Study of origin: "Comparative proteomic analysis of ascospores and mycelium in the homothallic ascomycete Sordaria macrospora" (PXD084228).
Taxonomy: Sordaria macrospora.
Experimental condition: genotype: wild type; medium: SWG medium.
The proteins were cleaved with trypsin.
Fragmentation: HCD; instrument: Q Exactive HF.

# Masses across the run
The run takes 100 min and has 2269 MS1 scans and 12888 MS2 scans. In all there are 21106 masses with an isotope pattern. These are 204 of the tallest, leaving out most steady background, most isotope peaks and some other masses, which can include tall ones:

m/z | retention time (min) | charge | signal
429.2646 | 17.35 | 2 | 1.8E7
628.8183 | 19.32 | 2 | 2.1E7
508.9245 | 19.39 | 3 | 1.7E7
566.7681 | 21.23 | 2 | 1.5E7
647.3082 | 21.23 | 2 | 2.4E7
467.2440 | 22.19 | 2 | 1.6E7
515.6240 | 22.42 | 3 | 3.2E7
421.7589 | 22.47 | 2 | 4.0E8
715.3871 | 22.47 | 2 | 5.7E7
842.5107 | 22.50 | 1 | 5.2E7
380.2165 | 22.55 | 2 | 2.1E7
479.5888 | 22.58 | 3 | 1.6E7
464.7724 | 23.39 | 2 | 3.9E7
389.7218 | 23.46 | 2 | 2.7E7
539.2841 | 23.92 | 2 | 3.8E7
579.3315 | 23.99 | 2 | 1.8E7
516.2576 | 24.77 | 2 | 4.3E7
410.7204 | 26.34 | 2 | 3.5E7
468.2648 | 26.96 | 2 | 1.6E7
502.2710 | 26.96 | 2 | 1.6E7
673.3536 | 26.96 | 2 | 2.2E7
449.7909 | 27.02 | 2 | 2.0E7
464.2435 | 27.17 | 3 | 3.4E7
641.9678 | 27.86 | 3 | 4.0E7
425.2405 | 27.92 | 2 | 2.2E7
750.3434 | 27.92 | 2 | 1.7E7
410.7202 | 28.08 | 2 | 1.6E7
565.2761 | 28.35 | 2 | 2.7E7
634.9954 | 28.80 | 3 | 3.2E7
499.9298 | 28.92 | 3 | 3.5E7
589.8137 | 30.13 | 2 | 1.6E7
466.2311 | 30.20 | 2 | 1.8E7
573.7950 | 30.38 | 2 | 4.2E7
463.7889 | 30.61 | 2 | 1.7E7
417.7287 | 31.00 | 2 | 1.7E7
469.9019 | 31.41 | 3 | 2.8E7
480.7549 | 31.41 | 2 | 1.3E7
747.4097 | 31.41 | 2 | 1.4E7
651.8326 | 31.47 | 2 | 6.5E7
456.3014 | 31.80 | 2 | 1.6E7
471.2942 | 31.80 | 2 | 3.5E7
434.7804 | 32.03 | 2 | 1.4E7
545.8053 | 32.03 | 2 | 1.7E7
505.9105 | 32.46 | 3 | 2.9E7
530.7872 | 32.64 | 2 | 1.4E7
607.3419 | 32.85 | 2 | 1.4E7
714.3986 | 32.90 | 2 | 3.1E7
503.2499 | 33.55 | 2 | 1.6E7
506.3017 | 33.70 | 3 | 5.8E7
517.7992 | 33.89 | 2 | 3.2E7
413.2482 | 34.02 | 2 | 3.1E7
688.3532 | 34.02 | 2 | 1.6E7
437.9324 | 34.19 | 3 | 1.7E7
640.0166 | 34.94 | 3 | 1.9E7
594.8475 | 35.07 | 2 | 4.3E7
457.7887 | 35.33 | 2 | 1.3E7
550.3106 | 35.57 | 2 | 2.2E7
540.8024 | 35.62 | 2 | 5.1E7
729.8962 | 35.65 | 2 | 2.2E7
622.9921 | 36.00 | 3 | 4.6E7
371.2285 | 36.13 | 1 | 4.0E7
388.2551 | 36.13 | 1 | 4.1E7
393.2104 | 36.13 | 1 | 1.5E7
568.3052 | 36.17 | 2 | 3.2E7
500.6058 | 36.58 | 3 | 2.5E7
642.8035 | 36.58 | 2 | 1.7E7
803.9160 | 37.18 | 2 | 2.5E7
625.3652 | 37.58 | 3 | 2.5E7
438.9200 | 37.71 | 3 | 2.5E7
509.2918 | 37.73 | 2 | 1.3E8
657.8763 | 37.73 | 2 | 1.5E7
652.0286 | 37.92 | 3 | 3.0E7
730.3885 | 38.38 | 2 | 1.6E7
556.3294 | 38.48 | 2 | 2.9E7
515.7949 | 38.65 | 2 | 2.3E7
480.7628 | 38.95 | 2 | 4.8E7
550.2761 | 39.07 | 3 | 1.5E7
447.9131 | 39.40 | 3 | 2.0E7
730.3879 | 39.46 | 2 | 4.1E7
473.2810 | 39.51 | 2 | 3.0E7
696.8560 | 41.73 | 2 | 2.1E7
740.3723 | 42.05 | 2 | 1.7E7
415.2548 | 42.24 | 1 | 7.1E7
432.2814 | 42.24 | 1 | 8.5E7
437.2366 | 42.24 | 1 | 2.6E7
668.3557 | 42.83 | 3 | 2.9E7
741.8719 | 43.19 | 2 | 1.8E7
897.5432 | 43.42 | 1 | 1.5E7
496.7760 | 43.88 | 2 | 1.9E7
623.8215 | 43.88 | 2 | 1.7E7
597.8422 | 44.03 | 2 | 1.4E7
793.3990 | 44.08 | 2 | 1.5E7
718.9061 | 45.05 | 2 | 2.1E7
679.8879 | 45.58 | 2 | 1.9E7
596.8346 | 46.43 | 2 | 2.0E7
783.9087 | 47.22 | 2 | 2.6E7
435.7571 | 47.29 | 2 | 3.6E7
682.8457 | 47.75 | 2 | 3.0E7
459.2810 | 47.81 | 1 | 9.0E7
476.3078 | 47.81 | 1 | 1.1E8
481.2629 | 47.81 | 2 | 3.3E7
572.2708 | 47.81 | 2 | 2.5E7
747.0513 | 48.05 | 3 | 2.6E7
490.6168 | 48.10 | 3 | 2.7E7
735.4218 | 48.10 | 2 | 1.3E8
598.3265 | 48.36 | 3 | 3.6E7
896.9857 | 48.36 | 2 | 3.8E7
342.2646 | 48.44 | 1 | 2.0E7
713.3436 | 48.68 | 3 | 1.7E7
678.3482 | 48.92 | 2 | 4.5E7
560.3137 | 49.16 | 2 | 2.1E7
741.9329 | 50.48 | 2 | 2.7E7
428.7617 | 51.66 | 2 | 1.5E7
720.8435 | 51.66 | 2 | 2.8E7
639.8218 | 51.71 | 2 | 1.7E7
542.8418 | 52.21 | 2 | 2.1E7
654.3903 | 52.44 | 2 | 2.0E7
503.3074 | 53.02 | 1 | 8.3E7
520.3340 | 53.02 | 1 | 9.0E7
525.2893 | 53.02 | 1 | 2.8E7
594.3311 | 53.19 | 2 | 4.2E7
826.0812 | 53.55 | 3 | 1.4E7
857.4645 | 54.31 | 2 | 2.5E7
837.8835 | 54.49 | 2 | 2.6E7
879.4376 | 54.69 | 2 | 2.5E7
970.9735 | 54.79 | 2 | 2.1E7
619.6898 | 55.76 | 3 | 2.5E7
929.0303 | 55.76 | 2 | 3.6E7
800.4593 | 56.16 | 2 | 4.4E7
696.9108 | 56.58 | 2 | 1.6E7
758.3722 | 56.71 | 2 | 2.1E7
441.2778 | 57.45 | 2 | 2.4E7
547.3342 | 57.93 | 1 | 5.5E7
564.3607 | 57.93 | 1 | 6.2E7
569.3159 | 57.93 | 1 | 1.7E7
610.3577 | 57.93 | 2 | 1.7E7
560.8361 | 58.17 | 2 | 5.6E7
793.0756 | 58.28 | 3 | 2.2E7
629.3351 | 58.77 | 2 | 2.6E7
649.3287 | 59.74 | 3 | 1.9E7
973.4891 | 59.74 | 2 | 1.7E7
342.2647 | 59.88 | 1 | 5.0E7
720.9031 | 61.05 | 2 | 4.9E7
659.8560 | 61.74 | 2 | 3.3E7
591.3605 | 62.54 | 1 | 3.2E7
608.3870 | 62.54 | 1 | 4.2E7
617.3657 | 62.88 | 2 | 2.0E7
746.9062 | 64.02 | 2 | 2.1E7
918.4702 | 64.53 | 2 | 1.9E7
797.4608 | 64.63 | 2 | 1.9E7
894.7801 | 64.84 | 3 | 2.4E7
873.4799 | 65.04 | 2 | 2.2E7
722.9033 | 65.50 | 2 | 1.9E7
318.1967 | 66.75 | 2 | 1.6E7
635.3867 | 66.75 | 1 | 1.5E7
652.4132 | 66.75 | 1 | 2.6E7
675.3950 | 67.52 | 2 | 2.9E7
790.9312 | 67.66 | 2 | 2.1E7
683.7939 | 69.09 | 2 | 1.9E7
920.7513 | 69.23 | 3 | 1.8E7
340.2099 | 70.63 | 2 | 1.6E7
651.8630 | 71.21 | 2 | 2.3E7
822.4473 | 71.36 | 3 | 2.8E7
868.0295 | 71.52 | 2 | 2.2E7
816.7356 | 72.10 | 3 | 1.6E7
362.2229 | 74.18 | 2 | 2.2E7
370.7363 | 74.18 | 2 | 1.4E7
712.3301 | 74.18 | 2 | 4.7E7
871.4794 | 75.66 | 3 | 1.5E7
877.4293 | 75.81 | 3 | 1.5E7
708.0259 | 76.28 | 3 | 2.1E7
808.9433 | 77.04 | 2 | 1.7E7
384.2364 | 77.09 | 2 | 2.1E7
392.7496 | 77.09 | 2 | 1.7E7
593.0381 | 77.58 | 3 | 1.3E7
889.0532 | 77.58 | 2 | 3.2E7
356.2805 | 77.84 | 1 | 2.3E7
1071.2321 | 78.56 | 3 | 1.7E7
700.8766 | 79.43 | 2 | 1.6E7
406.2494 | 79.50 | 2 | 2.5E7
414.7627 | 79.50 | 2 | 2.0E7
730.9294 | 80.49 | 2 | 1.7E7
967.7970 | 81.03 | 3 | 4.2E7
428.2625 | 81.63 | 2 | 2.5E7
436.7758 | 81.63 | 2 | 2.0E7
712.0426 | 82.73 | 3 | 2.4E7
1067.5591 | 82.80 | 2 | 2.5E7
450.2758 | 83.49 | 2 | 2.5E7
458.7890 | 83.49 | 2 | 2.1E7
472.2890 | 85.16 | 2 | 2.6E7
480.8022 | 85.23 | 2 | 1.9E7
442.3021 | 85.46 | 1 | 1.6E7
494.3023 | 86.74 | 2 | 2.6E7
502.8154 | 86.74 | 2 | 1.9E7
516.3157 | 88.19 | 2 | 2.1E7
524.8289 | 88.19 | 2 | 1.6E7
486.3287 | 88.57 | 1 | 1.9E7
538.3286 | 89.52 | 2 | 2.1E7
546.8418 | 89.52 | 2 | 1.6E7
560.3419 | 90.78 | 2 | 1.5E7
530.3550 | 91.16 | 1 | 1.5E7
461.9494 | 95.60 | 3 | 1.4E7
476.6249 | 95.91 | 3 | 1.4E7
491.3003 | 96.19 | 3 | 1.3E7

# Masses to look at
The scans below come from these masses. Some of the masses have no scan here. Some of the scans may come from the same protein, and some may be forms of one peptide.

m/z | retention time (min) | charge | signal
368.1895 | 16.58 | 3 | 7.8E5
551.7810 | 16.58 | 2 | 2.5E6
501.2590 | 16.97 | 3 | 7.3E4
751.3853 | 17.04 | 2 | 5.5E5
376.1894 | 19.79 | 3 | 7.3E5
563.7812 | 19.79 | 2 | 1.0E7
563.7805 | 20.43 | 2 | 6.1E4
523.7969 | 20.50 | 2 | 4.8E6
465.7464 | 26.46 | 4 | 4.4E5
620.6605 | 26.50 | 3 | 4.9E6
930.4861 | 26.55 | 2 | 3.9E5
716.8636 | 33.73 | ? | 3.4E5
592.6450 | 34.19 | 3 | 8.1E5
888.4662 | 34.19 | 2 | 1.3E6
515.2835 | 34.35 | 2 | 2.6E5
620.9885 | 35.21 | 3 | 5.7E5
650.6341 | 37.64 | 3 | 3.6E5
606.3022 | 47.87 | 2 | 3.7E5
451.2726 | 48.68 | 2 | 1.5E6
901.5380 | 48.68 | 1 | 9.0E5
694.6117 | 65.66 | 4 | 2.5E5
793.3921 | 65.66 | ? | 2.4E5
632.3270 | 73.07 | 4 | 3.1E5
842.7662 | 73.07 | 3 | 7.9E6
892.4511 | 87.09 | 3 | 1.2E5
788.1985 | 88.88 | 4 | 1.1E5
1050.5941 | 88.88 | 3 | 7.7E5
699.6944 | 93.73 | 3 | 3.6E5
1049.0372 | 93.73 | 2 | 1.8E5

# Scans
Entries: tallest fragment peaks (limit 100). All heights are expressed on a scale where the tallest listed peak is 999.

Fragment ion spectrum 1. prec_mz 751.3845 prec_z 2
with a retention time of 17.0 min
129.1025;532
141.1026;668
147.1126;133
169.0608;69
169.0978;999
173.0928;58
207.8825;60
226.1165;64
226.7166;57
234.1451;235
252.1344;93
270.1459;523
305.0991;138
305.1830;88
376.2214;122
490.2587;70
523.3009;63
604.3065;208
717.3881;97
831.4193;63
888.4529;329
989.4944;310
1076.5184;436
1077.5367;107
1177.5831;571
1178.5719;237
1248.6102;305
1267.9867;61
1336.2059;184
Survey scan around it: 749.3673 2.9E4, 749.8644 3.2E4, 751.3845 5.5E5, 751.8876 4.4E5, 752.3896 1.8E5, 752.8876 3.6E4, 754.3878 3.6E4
Fragment assignments: 147.1126 = y(1) +K; 234.1451 = y(2) +S; 305.1830 = y(3) +A; 376.2214 = y(4) +A; 490.2587 = y(5) +N; 604.3065 = y(6) +N; 717.3881 = y(7) +L; 831.4193 = y(8) +N; 888.4529 = y(9) +G; 989.4944 = y(10) +T; 1076.5184 = y(11) +S; 1177.5831 = y(12) +T; 1248.6102 = y(13) +A; 129.1025 = a(2); 141.1026 = int(PA-CO); 169.0978 = int(PA); 173.0928 = int(AT); 252.1344 = int(PAT-H2O); 270.1459 = int(PAT)
Top hit: GVPATSTGNLNNAASK
Match confidence: 0.99

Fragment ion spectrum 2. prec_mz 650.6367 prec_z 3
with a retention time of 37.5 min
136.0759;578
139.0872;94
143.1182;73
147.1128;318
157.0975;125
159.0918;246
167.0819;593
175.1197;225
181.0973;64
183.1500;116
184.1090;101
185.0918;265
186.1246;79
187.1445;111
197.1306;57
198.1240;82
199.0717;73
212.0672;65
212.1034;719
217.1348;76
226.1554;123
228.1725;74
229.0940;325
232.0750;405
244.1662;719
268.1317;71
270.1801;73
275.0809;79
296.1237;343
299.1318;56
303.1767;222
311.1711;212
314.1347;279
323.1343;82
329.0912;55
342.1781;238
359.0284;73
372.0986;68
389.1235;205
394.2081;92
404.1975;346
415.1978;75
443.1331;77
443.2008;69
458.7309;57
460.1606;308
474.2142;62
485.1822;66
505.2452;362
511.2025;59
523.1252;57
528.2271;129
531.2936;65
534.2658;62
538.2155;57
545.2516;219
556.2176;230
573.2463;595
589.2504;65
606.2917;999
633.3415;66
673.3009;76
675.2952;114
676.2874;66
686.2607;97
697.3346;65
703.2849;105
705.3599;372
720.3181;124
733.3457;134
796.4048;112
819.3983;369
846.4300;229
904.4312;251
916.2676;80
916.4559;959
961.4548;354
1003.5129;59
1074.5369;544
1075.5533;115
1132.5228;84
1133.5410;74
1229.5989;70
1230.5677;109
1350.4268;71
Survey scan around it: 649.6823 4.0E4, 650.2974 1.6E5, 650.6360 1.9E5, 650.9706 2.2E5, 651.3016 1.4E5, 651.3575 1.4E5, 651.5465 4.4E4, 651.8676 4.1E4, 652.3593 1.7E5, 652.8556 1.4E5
Fragment assignments: nothing assigned
Top hit: unidentified

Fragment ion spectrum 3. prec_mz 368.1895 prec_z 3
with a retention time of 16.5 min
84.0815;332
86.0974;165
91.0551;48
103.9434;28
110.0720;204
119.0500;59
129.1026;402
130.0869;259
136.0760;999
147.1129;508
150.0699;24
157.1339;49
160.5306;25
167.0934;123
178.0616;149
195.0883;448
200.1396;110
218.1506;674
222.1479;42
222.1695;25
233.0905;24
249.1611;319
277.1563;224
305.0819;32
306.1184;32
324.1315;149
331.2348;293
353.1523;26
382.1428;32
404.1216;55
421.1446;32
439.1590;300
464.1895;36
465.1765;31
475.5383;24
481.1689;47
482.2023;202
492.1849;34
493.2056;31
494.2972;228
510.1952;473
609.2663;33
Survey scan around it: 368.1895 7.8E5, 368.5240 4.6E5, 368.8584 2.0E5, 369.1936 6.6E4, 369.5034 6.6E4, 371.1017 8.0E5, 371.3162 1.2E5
Fragment assignments: 147.1129 = y(1) +K; 218.1506 = y(2) +A; 331.2348 = y(3) +L; 494.2972 = y(4) +Y; 195.0883 = b(2) +GH; 324.1315 = b(3) +E; 439.1590 = b(4) +D; 510.1952 = b(5) +A; 609.2663 = b(6) +V; 129.1026 = y(1)-H2O; 130.0869 = y(1)-NH3; 200.1396 = y(2)-H2O; 306.1184 = b(3)-H2O; 421.1446 = b(4)-H2O; 492.1849 = b(5)-H2O; 167.0934 = a(2); 482.2023 = a(5); 249.1611 = int(YL-CO); 277.1563 = int(YL); 84.0815 = immonium K-NH3; 86.0974 = immonium L/I; 110.0720 = immonium H; 136.0760 = immonium Y
Top hit: GHEDAVYLAK
Match confidence: 0.99

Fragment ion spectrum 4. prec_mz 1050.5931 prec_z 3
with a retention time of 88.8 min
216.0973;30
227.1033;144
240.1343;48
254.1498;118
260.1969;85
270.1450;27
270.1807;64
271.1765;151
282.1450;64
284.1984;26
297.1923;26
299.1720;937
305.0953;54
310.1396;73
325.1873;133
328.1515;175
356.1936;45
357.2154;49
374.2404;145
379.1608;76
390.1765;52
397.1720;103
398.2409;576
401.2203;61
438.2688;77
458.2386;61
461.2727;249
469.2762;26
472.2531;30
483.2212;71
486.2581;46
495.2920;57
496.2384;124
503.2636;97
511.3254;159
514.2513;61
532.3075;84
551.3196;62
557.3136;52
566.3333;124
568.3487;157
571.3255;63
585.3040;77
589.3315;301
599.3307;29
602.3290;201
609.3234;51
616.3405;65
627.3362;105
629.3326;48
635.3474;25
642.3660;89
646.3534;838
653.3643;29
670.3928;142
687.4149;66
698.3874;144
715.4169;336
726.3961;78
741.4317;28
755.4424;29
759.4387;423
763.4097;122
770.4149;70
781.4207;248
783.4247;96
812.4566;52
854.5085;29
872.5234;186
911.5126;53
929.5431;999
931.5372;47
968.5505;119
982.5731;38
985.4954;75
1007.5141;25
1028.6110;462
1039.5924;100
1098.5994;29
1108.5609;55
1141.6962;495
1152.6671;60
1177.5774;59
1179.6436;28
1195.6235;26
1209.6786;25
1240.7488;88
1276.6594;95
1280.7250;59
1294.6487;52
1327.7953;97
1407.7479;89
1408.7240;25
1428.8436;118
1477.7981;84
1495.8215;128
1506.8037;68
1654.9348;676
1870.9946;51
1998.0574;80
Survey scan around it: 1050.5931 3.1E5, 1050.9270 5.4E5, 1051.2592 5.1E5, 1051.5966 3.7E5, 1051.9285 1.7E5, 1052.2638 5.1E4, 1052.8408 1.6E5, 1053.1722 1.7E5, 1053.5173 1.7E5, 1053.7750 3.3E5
Fragment assignments: 260.1969 = y(2) +IK; 374.2404 = y(3) +N; 461.2727 = y(4) +S; 532.3075 = y(5) +A; 589.3315 = y(6) +G; 646.3534 = y(7) +G; 759.4387 = y(8) +L; 872.5234 = y(9) +L; 929.5431 = y(10) +G; 1028.6110 = y(11) +V; 1141.6962 = y(12) +L; 1240.7488 = y(13) +V; 1327.7953 = y(14) +S; 1428.8436 = y(15) +T; 1654.9348 = y(17) +PE; 299.1720 = b(3) +NAI; 398.2409 = b(4) +V; 511.3254 = b(5) +I; 568.3487 = b(6) +G; 715.4169 = b(7) +F; 812.4566 = b(8) +P; 968.5505 = b(10) +GV; 1039.5924 = b(11) +A; 1152.6671 = b(12) +L; 1280.7250 = b(14) +GA; 1495.8215 = b(16) +SQ; 357.2154 = y(3)-NH3; 571.3255 = y(6)-H2O; 629.3326 = y(7)-NH3; 741.4317 = y(8)-H2O; 854.5085 = y(9)-H2O; 282.1450 = b(3)-NH3; 551.3196 = b(6)-NH3; 698.3874 = b(7)-NH3; 1477.7981 = b(16)-H2O; 271.1765 = a(3); 687.4149 = a(7); 216.0973 = int(SQ); 227.1033 = int(PE); 254.1498 = int(PGV); 270.1807 = int(VIG); 284.1984 = int(AIV); 310.1396 = int(PET-H2O); 325.1873 = int(PGVA); 328.1515 = int(PET); 401.2203 = int(FPGV); 438.2688 = int(PGVAL); 495.2920 = int(PGVALG); 514.2513 = int(PETSV); 627.3362 = int(PETSVL)
Top hit: NAIVIGFPGVALGASQPETSVLVGLLGGASNIK
Match confidence: 0.99

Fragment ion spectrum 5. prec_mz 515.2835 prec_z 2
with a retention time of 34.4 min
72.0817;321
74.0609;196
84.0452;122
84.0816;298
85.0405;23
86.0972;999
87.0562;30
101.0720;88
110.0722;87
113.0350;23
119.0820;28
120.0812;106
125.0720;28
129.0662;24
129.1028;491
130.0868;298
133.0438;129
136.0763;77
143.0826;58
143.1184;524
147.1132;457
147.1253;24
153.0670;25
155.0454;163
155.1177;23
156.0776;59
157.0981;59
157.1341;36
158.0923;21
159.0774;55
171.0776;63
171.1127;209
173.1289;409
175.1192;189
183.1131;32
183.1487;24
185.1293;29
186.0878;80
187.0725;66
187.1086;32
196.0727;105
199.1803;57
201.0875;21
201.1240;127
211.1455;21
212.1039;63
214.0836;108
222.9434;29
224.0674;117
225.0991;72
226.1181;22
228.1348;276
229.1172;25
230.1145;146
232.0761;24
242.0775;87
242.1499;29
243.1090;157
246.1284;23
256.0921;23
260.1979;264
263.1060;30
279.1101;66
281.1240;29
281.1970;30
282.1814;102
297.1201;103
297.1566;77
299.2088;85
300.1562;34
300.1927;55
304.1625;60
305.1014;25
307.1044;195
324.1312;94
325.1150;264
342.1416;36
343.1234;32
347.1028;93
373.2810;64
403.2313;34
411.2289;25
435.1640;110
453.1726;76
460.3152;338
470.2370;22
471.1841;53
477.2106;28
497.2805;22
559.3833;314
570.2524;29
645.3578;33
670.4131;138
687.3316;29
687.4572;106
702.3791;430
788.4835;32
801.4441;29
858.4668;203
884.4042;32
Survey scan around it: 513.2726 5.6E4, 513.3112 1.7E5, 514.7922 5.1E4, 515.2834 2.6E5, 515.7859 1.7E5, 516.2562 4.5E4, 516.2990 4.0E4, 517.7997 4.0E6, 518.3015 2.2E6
Fragment assignments: 147.1132 = y(1) +K; 260.1979 = y(2) +I; 373.2810 = y(3) +L; 460.3152 = y(4) +S; 559.3833 = y(5) +V; 788.4835 = y(7) +TQ; 155.0454 = b(2) +GN(-nh3); 242.0775 = b(3) +S; 343.1234 = b(4) +T; 471.1841 = b(5) +Q; 570.2524 = b(6) +V; 129.1028 = y(1)-H2O; 130.0868 = y(1)-NH3; 670.4131 = y(6)-NH3; 224.0674 = b(3)-H2O; 325.1150 = b(4)-H2O; 453.1726 = b(5)-H2O; 214.0836 = a(3); 282.1814 = int(VSL-H2O); 300.1927 = int(VSL); 72.0817 = immonium V; 74.0609 = immonium T; 84.0452 = immonium Q-NH3; 84.0816 = immonium K-NH3; 86.0972 = immonium L/I; 101.0720 = immonium Q
Top hit: GN(-nh3)STQVSLIK
Match confidence: 0.75

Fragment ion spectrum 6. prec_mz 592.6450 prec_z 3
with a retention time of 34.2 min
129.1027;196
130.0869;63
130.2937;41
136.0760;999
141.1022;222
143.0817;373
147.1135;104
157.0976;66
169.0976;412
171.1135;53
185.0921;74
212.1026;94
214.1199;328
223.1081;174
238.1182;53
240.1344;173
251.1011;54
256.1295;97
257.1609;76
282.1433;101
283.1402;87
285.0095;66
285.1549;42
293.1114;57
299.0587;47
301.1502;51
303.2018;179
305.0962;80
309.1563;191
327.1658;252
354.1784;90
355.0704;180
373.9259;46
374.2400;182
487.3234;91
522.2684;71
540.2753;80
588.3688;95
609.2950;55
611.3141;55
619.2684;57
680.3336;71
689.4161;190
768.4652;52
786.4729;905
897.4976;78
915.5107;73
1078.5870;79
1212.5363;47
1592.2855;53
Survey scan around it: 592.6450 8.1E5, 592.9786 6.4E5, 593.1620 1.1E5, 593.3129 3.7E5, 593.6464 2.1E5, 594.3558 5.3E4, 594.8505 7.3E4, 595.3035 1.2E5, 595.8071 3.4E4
Fragment assignments: 147.1135 = y(1) +K; 303.2018 = y(3) +GV; 374.2400 = y(4) +A; 487.3234 = y(5) +I; 588.3688 = y(6) +T; 689.4161 = y(7) +T; 786.4729 = y(8) +P; 915.5107 = y(9) +E; 1078.5870 = y(10) +Y; 143.0817 = b(2) +AA; 214.1199 = b(3) +A; 285.1549 = b(4) +A; 540.2753 = b(7) +SPA; 611.3141 = b(8) +A; 129.1027 = y(1)-H2O; 130.0869 = y(1)-NH3; 768.4652 = y(8)-H2O; 897.4976 = y(9)-H2O; 354.1784 = b(5)-H2O; 522.2684 = b(7)-H2O; 680.3336 = b(9)-H2O; 257.1609 = a(4); 141.1022 = int(PA-CO); 157.0976 = int(GV); 169.0976 = int(PA); 185.0921 = int(SP); 223.1081 = int(SY-CO); 238.1182 = int(ASP-H2O); 240.1344 = int(PAA); 251.1011 = int(SY); 256.1295 = int(ASP); 293.1114 = int(YE); 301.1502 = int(AAAS); 327.1658 = int(AASP); 619.2684 = int(PAASYE); 136.0760 = immonium Y
Top hit: AAAASPAASYEPTTIAGVK
Match confidence: 0.99

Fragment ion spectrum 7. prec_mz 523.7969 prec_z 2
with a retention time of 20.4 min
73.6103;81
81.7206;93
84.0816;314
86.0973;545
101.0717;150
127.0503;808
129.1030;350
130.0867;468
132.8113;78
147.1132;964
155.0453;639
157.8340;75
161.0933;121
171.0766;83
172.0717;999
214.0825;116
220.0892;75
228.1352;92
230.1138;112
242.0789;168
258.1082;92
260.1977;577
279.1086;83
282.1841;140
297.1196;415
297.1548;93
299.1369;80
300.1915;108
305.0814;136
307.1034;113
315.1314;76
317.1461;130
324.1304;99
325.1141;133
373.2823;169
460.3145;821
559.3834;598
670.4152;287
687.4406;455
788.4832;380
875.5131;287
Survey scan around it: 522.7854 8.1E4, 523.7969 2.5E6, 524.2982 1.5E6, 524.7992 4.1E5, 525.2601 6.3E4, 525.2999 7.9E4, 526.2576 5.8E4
Fragment assignments: 147.1132 = y(1) +K; 260.1977 = y(2) +I; 373.2823 = y(3) +L; 460.3145 = y(4) +S; 559.3834 = y(5) +V; 687.4406 = y(6) +Q; 788.4832 = y(7) +T; 172.0717 = b(2) +GN; 129.1030 = y(1)-H2O; 130.0867 = y(1)-NH3; 670.4152 = y(6)-NH3; 155.0453 = b(2)-NH3; 242.0789 = b(3)-NH3; 228.1352 = int(QV); 230.1138 = int(TQ); 282.1841 = int(VSL-H2O); 299.1369 = int(STQ-H2O); 300.1915 = int(VSL); 317.1461 = int(STQ); 84.0816 = immonium K-NH3; 86.0973 = immonium L/I; 101.0717 = immonium Q
Top hit: GNSTQVSLIK
Match confidence: 0.99

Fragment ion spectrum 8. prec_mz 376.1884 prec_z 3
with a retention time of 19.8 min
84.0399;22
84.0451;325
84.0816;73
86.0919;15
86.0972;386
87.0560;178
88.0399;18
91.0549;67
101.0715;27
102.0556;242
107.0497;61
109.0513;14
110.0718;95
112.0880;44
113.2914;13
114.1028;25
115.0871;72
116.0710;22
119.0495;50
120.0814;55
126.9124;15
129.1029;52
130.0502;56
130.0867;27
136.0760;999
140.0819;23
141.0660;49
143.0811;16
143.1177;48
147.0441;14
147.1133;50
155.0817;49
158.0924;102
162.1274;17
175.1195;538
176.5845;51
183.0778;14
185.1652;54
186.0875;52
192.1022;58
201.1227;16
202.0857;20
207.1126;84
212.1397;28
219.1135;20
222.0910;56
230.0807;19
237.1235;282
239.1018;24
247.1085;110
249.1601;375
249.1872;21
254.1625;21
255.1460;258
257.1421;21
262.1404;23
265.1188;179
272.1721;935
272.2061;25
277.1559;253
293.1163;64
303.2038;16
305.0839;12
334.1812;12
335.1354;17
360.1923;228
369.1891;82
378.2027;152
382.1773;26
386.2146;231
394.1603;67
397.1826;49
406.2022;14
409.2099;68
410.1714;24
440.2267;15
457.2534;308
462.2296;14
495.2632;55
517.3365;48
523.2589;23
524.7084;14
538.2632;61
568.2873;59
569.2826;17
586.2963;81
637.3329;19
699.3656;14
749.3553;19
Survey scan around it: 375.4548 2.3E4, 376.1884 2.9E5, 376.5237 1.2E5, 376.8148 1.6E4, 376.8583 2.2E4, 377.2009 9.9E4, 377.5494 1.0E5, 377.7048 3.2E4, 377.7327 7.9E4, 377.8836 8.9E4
Fragment assignments: 175.1195 = y(1) +R; 272.1721 = y(2) +P; 386.2146 = y(3) +N; 457.2534 = y(4) +A; 586.2963 = y(5) +E; 749.3553 = y(6) +Y; 277.1559 = b(2) +LY; 378.2027 = b(3) +T; 158.0924 = y(1)-NH3; 254.1625 = y(2)-H2O; 255.1460 = y(2)-NH3; 369.1891 = y(3)-NH3; 440.2267 = y(4)-NH3; 568.2873 = y(5)-H2O; 360.1923 = b(3)-H2O; 523.2589 = b(4)-H2O; 249.1601 = a(2); 186.0875 = int(AN); 237.1235 = int(YT-CO); 247.1085 = int(YT-H2O); 265.1188 = int(YT); 293.1163 = int(YE); 394.1603 = int(TYE); 84.0451 = immonium E-H2O; 86.0972 = immonium L/I; 87.0560 = immonium N; 102.0556 = immonium E; 112.0880 = immonium R-NH3; 136.0760 = immonium Y
Top hit: LYTYEANPR
Match confidence: 0.99

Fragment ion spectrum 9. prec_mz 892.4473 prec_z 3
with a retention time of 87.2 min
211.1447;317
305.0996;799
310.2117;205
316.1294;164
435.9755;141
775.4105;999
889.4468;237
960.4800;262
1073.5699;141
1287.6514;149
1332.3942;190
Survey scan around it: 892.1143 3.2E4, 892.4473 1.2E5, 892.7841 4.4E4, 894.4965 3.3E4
Fragment assignments: 775.4105 = y(6); 889.4468 = y(7) +N; 960.4800 = y(8) +A; 1073.5699 = y(9) +L; 211.1447 = int(PL); 310.2117 = int(PLV); 316.1294 = int(WE)
Top hit: AEPLVLEYWN(deam)AWELANPVEQFR
Match confidence: 0.35
Next best: AEPLVLEYWNAWELANPVEQFR isolated at M+1 [0.25]
The 1 Da shift has two readings: isotope or deamidation.

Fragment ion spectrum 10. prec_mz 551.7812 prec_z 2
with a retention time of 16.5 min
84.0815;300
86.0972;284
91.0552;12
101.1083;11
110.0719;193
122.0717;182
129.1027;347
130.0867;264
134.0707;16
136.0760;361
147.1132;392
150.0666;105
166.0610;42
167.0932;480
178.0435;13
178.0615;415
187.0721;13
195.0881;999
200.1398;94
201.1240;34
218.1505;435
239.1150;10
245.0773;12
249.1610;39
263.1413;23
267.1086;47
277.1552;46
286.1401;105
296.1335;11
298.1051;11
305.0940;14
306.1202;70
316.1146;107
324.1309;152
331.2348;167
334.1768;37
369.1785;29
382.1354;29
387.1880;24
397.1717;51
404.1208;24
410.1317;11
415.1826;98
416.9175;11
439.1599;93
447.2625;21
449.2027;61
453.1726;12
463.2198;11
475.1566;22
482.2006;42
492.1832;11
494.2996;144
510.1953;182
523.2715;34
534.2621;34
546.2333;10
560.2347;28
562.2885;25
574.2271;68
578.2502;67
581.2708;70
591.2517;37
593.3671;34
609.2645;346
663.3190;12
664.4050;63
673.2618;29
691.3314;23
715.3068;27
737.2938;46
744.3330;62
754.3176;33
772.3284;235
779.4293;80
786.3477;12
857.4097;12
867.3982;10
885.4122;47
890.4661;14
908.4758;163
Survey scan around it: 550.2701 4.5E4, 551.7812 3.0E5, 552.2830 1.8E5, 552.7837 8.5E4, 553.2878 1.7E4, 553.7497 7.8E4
The same neutral mass as scan 3, at another charge and at about the same time. Recurring here: scan 3's b(3), b(4), b(5), b(6), y(1), y(2), y(3) and y(4).
Fragment assignments: 147.1132 = y(1) +K; 218.1505 = y(2) +A; 331.2348 = y(3) +L; 494.2996 = y(4) +Y; 593.3671 = y(5) +V; 664.4050 = y(6) +A; 779.4293 = y(7) +D; 908.4758 = y(8) +E; 523.2715 = y(9)++ +H; 195.0881 = b(2) +GH; 324.1309 = b(3) +E; 439.1599 = b(4) +D; 510.1953 = b(5) +A; 609.2645 = b(6) +V; 772.3284 = b(7) +Y; 885.4122 = b(8) +L; 129.1027 = y(1)-H2O; 130.0867 = y(1)-NH3; 200.1398 = y(2)-H2O; 201.1240 = y(2)-NH3; 890.4661 = y(8)-H2O; 306.1202 = b(3)-H2O; 492.1832 = b(5)-H2O; 591.2517 = b(6)-H2O; 754.3176 = b(7)-H2O; 867.3982 = b(8)-H2O; 167.0932 = a(2); 296.1335 = a(3); 482.2006 = a(5); 581.2708 = a(6); 744.3330 = a(7); 187.0721 = int(DA); 239.1150 = int(HE-CO); 245.0773 = int(ED); 249.1610 = int(YL-CO); 263.1413 = int(VY); 267.1086 = int(HE); 277.1552 = int(YL); 286.1401 = int(DAV); 298.1051 = int(EDA-H2O); 316.1146 = int(EDA); 334.1768 = int(AVY); 382.1354 = int(HED); 415.1826 = int(EDAV); 447.2625 = int(AVYL); 449.2027 = int(DAVY); 453.1726 = int(HEDA); 84.0815 = immonium K-NH3; 86.0972 = immonium L/I; 101.1083 = immonium K; 110.0719 = immonium H; 136.0760 = immonium Y
Top hit: GHEDAVYLAK
Match confidence: 0.99

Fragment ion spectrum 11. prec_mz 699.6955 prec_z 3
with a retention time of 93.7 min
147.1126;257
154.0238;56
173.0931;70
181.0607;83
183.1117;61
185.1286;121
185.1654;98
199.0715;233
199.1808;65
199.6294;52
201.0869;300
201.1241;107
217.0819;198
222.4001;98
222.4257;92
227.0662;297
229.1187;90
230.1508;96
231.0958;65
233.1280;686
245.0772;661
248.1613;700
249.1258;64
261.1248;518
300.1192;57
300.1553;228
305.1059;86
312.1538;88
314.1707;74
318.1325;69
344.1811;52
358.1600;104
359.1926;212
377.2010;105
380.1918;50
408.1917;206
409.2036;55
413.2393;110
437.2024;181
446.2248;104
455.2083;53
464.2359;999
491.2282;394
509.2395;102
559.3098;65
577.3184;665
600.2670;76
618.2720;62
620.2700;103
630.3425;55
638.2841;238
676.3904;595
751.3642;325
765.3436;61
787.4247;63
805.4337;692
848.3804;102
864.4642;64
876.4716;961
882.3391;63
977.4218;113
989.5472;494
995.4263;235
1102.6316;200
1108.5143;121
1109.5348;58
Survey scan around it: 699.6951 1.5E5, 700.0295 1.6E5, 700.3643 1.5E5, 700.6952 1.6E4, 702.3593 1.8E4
Fragment assignments: 147.1126 = y(1) +K; 248.1613 = y(2) +T; 377.2010 = y(3) +E; 464.2359 = y(4) +S; 577.3184 = y(5) +I; 676.3904 = y(6) +V; 805.4337 = y(7) +E; 876.4716 = y(8) +A; 989.5472 = y(9) +L; 1102.6316 = y(10) +L; 245.0772 = b(2) +ED; 358.1600 = b(3) +L; 455.2083 = b(4) +P; 618.2720 = b(5) +Y; 765.3436 = b(6) +F; 995.4263 = b(8) +TE; 1108.5143 = b(9) +L; 230.1508 = y(2)-H2O; 359.1926 = y(3)-H2O; 446.2248 = y(4)-H2O; 559.3098 = y(5)-H2O; 787.4247 = y(7)-H2O; 227.0662 = b(2)-H2O; 437.2024 = b(4)-H2O; 600.2670 = b(5)-H2O; 848.3804 = b(7)-H2O; 977.4218 = b(8)-H2O; 217.0819 = a(2); 173.0931 = int(AE-CO); 183.1117 = int(IS-H2O); 185.1286 = int(LA); 201.0869 = int(AE); 201.1241 = int(IS); 229.1187 = int(DL); 231.0958 = int(TE); 233.1280 = int(PY-CO); 261.1248 = int(PY); 300.1553 = int(AEV); 314.1707 = int(LAE); 344.1811 = int(TEL); 408.1917 = int(PYF); 413.2393 = int(LAEV); 509.2395 = int(PYFT); 638.2841 = int(PYFTE); 751.3642 = int(PYFTEL)
Top hit: EDLPYFTELLAEVISETK
Match confidence: 0.99

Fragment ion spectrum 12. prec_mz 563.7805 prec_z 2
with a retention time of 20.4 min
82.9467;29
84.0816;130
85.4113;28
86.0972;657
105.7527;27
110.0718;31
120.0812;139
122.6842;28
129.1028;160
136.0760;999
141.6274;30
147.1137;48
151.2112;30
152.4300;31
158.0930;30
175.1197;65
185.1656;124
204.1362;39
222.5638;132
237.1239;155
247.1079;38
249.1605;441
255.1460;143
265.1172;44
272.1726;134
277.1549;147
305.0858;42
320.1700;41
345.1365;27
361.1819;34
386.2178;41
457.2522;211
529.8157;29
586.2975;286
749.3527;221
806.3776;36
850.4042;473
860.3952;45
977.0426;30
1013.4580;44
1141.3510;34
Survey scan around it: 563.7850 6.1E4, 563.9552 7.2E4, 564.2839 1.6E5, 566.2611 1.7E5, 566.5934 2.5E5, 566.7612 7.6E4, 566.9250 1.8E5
Same neutral mass as scan 8, in a different charge state. Recurring here: that scan's b(2), y(1), y(2), y(3), y(4), y(5) and y(6).
Fragment assignments: 175.1197 = y(1) +R; 272.1726 = y(2) +P; 386.2178 = y(3) +N; 457.2522 = y(4) +A; 586.2975 = y(5) +E; 749.3527 = y(6) +Y; 850.4042 = y(7) +T; 1013.4580 = y(8) +Y; 277.1549 = b(2) +LY; 158.0930 = y(1)-NH3; 255.1460 = y(2)-NH3; 249.1605 = a(2); 237.1239 = int(YT-CO); 247.1079 = int(YT-H2O); 265.1172 = int(YT); 86.0972 = immonium L/I; 136.0760 = immonium Y
Top hit: LYTYEANPR
Match confidence: 0.99

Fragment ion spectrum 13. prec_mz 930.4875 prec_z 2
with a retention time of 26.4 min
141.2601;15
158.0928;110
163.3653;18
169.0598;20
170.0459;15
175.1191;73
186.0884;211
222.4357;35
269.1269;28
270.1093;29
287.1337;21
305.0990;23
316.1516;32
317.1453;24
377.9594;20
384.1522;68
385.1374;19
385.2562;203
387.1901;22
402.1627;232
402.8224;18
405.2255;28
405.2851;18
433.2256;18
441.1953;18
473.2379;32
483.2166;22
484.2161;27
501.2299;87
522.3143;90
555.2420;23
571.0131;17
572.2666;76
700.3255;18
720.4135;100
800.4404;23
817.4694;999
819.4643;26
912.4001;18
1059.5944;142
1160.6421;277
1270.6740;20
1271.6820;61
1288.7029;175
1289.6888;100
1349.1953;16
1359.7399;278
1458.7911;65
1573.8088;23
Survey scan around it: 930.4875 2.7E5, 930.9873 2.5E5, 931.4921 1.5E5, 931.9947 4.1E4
Fragment assignments: 175.1191 = y(1) +R; 385.2562 = y(3) +PI; 522.3143 = y(4) +H; 720.4135 = y(6) +PT; 817.4694 = y(7) +P; 1059.5944 = y(9) +EL; 1160.6421 = y(10) +T; 1288.7029 = y(11) +Q; 1359.7399 = y(12) +A; 1458.7911 = y(13) +V; 186.0884 = b(2) +NA; 287.1337 = b(3) +T; 402.1627 = b(4) +D; 501.2299 = b(5) +V; 572.2666 = b(6) +A; 700.3255 = b(7) +Q; 800.4404 = y(7)-NH3; 1271.6820 = y(11)-NH3; 169.0598 = b(2)-NH3; 269.1269 = b(3)-H2O; 270.1093 = b(3)-NH3; 384.1522 = b(4)-H2O; 385.1374 = b(4)-NH3; 483.2166 = b(5)-H2O; 555.2420 = b(6)-NH3; 912.4001 = b(9)-H2O; 158.0928 = a(2); 473.2379 = a(5); 316.1516 = int(TDV); 387.1901 = int(ATDV)
Top hit: NATDVAQTELPPTHPIR
Match confidence: 0.99

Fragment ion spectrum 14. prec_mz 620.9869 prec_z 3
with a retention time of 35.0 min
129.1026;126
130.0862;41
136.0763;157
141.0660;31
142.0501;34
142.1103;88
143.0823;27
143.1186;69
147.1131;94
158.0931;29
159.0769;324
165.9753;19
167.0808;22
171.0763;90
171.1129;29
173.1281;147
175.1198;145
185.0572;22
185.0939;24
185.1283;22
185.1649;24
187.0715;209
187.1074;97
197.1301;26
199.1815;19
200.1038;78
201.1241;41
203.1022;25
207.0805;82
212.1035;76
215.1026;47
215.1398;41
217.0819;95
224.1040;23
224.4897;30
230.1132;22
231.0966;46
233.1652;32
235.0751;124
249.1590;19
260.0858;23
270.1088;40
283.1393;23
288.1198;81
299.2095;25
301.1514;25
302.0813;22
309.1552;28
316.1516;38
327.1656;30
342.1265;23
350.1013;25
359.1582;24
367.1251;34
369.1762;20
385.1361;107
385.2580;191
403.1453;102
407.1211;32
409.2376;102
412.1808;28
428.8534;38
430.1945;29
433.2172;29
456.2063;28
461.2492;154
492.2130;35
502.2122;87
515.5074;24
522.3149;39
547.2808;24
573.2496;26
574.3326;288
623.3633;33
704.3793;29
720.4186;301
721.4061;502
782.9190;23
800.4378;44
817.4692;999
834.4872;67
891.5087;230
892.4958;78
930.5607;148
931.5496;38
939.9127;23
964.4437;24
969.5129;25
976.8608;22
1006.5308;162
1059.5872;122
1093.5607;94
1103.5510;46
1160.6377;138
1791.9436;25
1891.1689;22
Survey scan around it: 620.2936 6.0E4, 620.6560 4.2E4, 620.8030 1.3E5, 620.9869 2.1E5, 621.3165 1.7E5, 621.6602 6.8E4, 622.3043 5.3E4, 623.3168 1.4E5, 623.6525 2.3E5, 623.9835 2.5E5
Compared with scan 13, the neutral mass is about 0.98 Da heavier. Shared peaks include scan 13's y(1), y(3), y(4), y(6), y(7), y(9) and y(10). Moved by the same mass: that scan's b(2) to 187.0715, b(3) to 288.1198, b(4) to 403.1453, b(5) to 502.2122, b(6) to 573.2496.
Fragment assignments: 175.1198 = y(1) +R; 385.2580 = y(3) +PI; 522.3149 = y(4) +H; 623.3633 = y(5) +T; 720.4186 = y(6) +P; 817.4692 = y(7) +P; 409.2376 = y(7)++; 930.5607 = y(8) +L; 1059.5872 = y(9) +E; 1160.6377 = y(10) +T; 187.0715 = b(2) +N(deam)A; 288.1198 = b(3) +T; 403.1453 = b(4) +D; 502.2122 = b(5) +V; 573.2496 = b(6) +A; 158.0931 = y(1)-NH3; 800.4378 = y(7)-NH3; 721.4061 = y(13)-NH3++; 270.1088 = b(3)-H2O; 385.1361 = b(4)-H2O; 159.0769 = a(2); 143.1186 = int(VA-CO); 171.1129 = int(VA); 187.1074 = int(DV-CO); 200.1038 = int(AQ); 203.1022 = int(TE-CO); 212.1035 = int(QT-H2O); 215.1026 = int(DV); 217.0819 = int(TD); 230.1132 = int(QT); 231.0966 = int(TE); 283.1393 = int(AQT-H2O); 301.1514 = int(AQT); 316.1516 = int(TDV); 359.1582 = int(QTE); 430.1945 = int(AQTE); 433.2172 = int(PPTH)
Top hit: N(deam)ATDVAQTELPPTHPIR
Match confidence: 0.98

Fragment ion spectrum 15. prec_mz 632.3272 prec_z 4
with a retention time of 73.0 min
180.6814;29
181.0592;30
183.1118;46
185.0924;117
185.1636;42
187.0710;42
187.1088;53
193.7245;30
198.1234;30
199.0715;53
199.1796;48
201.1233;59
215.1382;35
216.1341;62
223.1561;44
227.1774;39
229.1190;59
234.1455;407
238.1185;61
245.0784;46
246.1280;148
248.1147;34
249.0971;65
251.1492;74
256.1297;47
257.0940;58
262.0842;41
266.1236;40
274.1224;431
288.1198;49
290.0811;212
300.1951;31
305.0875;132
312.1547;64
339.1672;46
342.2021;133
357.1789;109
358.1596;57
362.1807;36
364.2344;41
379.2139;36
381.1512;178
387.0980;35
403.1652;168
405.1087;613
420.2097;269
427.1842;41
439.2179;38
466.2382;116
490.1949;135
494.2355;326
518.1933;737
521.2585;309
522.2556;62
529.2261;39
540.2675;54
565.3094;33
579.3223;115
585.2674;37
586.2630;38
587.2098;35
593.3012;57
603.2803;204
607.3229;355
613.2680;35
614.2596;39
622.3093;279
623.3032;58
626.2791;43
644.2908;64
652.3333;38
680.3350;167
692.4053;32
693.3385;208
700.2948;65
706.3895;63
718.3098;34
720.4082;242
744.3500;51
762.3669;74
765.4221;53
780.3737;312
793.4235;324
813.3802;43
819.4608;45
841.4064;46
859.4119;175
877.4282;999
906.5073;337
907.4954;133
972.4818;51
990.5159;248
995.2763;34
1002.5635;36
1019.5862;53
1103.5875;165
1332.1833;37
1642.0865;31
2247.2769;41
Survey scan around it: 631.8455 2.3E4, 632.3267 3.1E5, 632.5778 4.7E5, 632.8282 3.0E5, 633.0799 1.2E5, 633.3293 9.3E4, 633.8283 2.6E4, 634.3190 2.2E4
Fragment assignments: 234.1455 = y(2) +SK; 420.2097 = y(4) +GE; 521.2585 = y(5) +T; 622.3093 = y(6) +T; 693.3385 = y(7) +A; 780.3737 = y(8) +S; 877.4282 = y(9) +P; 439.2179 = y(9)++; 990.5159 = y(10) +I; 1103.5875 = y(11) +L; 274.1224 = b(2) +IC(cam); 403.1652 = b(3) +E; 518.1933 = b(4) +D; 216.1341 = y(2)-H2O; 762.3669 = y(8)-H2O; 859.4119 = y(9)-H2O; 613.2680 = b(5)-H2O; 813.3802 = b(7)-H2O; 246.1280 = a(2); 490.1949 = a(4); 183.1118 = int(LS-H2O); 185.0924 = int(PS); 187.0710 = int(GE); 187.1088 = int(SV); 199.1796 = int(IL-CO); 201.1233 = int(LS); 223.1561 = int(HL-CO); 227.1774 = int(IL); 229.1190 = int(DI); 238.1185 = int(PSA-H2O); 245.0784 = int(ED); 251.1492 = int(HL); 256.1297 = int(PSA); 262.0842 = int(C(cam)E-CO); 266.1236 = int(QH); 288.1198 = int(TGE); 290.0811 = int(C(cam)E); 300.1951 = int(LSV); 342.2021 = int(DIL); 357.1789 = int(LDQ); 358.1596 = int(EDI); 364.2344 = int(HLI); 381.1512 = int(DQH); 387.0980 = int(C(cam)ED-H2O); 405.1087 = int(C(cam)ED); 494.2355 = int(LDQH)
Top hit: IC(cam)EDILSVLDQHLIPSATTGESK
Match confidence: 0.98

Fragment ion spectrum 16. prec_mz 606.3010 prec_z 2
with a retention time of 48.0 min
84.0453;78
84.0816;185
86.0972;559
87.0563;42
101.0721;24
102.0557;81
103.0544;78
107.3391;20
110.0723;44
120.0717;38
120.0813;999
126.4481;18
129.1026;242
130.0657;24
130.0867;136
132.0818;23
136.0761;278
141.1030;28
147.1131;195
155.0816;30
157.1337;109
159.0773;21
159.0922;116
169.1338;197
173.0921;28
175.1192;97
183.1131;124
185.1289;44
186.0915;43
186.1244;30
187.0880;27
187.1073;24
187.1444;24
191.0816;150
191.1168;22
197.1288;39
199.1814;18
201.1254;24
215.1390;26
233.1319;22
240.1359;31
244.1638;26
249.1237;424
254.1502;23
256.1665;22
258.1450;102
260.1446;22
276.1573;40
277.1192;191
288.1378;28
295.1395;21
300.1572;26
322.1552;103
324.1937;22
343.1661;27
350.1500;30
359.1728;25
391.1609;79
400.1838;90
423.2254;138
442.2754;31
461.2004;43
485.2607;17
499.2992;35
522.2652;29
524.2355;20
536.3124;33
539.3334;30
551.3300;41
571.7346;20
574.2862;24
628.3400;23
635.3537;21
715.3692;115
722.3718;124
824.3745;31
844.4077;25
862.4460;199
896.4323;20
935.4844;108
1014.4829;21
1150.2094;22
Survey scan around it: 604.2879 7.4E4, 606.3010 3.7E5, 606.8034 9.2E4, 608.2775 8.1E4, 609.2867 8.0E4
Fragment assignments: 147.1131 = y(1) +K; 276.1573 = y(2) +E; 423.2254 = y(3) +F; 536.3124 = y(4) +L; 722.3718 = y(6) +DA; 935.4844 = y(8) +NV; 277.1192 = b(2) +FE; 391.1609 = b(3) +N; 129.1026 = y(1)-H2O; 130.0867 = y(1)-NH3; 258.1450 = y(2)-H2O; 249.1237 = a(2); 157.1337 = int(AL-CO); 185.1289 = int(AL); 300.1572 = int(DAL); 400.1838 = int(NVDA); 84.0453 = immonium E-H2O; 84.0816 = immonium K-NH3; 86.0972 = immonium L/I; 87.0563 = immonium N; 102.0557 = immonium E; 120.0813 = immonium F
Top hit: FENVDALFEK
Match confidence: 0.99

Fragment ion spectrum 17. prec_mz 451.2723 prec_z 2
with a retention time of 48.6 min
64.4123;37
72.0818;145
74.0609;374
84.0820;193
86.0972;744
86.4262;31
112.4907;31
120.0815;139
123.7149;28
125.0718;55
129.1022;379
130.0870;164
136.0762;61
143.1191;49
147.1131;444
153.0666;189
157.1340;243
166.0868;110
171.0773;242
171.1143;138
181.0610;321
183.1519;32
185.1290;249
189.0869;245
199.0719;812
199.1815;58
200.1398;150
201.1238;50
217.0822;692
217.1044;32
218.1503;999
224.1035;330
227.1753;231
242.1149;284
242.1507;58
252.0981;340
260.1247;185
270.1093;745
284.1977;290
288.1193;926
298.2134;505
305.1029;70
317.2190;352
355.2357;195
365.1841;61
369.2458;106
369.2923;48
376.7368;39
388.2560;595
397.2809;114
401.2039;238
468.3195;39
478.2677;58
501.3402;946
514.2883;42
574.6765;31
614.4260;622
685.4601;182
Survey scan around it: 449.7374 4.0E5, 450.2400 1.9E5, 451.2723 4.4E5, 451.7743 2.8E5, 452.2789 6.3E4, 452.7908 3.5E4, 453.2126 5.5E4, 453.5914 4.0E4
Fragment assignments: 147.1131 = y(1) +K; 218.1503 = y(2) +A; 317.2190 = y(3) +V; 388.2560 = y(4) +A; 501.3402 = y(5) +L; 614.4260 = y(6) +I; 685.4601 = y(7) +A; 217.0822 = b(2) +(fo)-ST; 288.1193 = b(3) +A; 401.2039 = b(4) +I; 514.2883 = b(5) +L; 129.1022 = y(1)-H2O; 130.0870 = y(1)-NH3; 200.1398 = y(2)-H2O; 201.1238 = y(2)-NH3; 199.0719 = b(2)-H2O; 270.1093 = b(3)-H2O; 189.0869 = a(2); 260.1247 = a(3); 143.1191 = int(AV-CO); 157.1340 = int(AI-CO); 171.1143 = int(AV); 185.1290 = int(AI); 199.1815 = int(IL-CO); 227.1753 = int(IL); 242.1507 = int(AVA); 284.1977 = int(LAV); 298.2134 = int(AIL); 355.2357 = int(LAVA); 397.2809 = int(ILAV); 72.0818 = immonium V; 74.0609 = immonium T; 84.0820 = immonium K-NH3; 86.0972 = immonium L/I
Top hit: (fo)-STAILAVAK
Match confidence: 0.85

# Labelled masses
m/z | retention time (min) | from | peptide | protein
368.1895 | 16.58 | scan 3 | GHEDAVYLAK | 14-3-3 domain-containing protein (A0A8S8ZRF9)
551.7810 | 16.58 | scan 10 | GHEDAVYLAK | 14-3-3 domain-containing protein (A0A8S8ZRF9)
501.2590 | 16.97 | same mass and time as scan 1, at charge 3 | GVPATSTGNLNNAASK | Cytochrome b-c1 complex subunit 2, mitochondrial (A0A8S8ZML6)
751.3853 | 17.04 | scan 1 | GVPATSTGNLNNAASK | Cytochrome b-c1 complex subunit 2, mitochondrial (A0A8S8ZML6)
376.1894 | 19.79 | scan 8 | LYTYEANPR | Uncharacterized protein (A0A8S9A356)
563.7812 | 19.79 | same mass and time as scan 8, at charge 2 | LYTYEANPR | Uncharacterized protein (A0A8S9A356)
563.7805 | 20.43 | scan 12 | LYTYEANPR | Uncharacterized protein (A0A8S9A356)
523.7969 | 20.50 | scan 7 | GNSTQVSLIK | 14-3-3 domain-containing protein (A0A8S8ZRF9)
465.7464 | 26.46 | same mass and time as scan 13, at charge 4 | NATDVAQTELPPTHPIR | 14-3-3 domain-containing protein (A0A8S8ZRF9)
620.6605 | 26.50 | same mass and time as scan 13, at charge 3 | NATDVAQTELPPTHPIR | 14-3-3 domain-containing protein (A0A8S8ZRF9)
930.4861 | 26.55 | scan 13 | NATDVAQTELPPTHPIR | 14-3-3 domain-containing protein (A0A8S8ZRF9)
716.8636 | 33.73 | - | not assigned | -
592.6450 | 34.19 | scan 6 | AAAASPAASYEPTTIAGVK | Cytochrome b-c1 complex subunit 2, mitochondrial (A0A8S8ZML6)
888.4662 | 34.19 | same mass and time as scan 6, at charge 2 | AAAASPAASYEPTTIAGVK | Cytochrome b-c1 complex subunit 2, mitochondrial (A0A8S8ZML6)
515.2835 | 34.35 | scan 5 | GN(-nh3)STQVSLIK (uncertain) | 14-3-3 domain-containing protein (A0A8S8ZRF9), if the peptide is right
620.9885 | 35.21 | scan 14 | N(deam)ATDVAQTELPPTHPIR | 14-3-3 domain-containing protein (A0A8S8ZRF9)
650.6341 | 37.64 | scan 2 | not assigned | -
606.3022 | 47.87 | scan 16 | FENVDALFEK | MGS207 protein (A0A8S8ZTJ9)
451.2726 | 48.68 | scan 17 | (fo)-STAILAVAK | Uncharacterized protein (A0A8S9A356)
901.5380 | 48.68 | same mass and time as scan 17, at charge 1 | (fo)-STAILAVAK | Uncharacterized protein (A0A8S9A356)
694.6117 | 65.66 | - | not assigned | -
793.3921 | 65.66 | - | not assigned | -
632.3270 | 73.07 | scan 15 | IC(cam)EDILSVLDQHLIPSATTGESK | 14-3-3 domain-containing protein (A0A8S8ZRF9)
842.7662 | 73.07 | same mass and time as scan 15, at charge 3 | IC(cam)EDILSVLDQHLIPSATTGESK | 14-3-3 domain-containing protein (A0A8S8ZRF9)
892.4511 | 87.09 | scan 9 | AEPLVLEYWN(deam)AWELANPVEQFR (only a guess) | MGS207 protein (A0A8S8ZTJ9), if the peptide is right
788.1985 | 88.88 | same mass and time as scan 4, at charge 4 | NAIVIGFPGVALGASQPETSVLVGLLGGASNIK | Cytochrome b-c1 complex subunit 2, mitochondrial (A0A8S8ZML6)
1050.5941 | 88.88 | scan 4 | NAIVIGFPGVALGASQPETSVLVGLLGGASNIK | Cytochrome b-c1 complex subunit 2, mitochondrial (A0A8S8ZML6)
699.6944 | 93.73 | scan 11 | EDLPYFTELLAEVISETK | Cytochrome b-c1 complex subunit 2, mitochondrial (A0A8S8ZML6)
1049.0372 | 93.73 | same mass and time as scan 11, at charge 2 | EDLPYFTELLAEVISETK | Cytochrome b-c1 complex subunit 2, mitochondrial (A0A8S8ZML6)

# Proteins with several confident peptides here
- Scans 1, 4, 6 and 11: 4 peptides of Cytochrome b-c1 complex subunit 2, mitochondrial (SMACR_07797, A0A8S8ZML6). These scans cover residues 29-47, 116-133, 229-244 and 258-290 of its 444 residues.
- Scans 3, 7, 10, 13, 14 and 15: 4 peptides of 14-3-3 domain-containing protein (SMACR_00625, A0A8S8ZRF9). These scans cover residues 2-11, 73-82, 95-117 and 153-169 of its 262 residues. Scan 5 may belong here too.
- Scans 8, 12 and 17: 2 peptides of Uncharacterized protein (SMACR_02671, A0A8S9A356). These scans cover residues 6-23 of its 403 residues.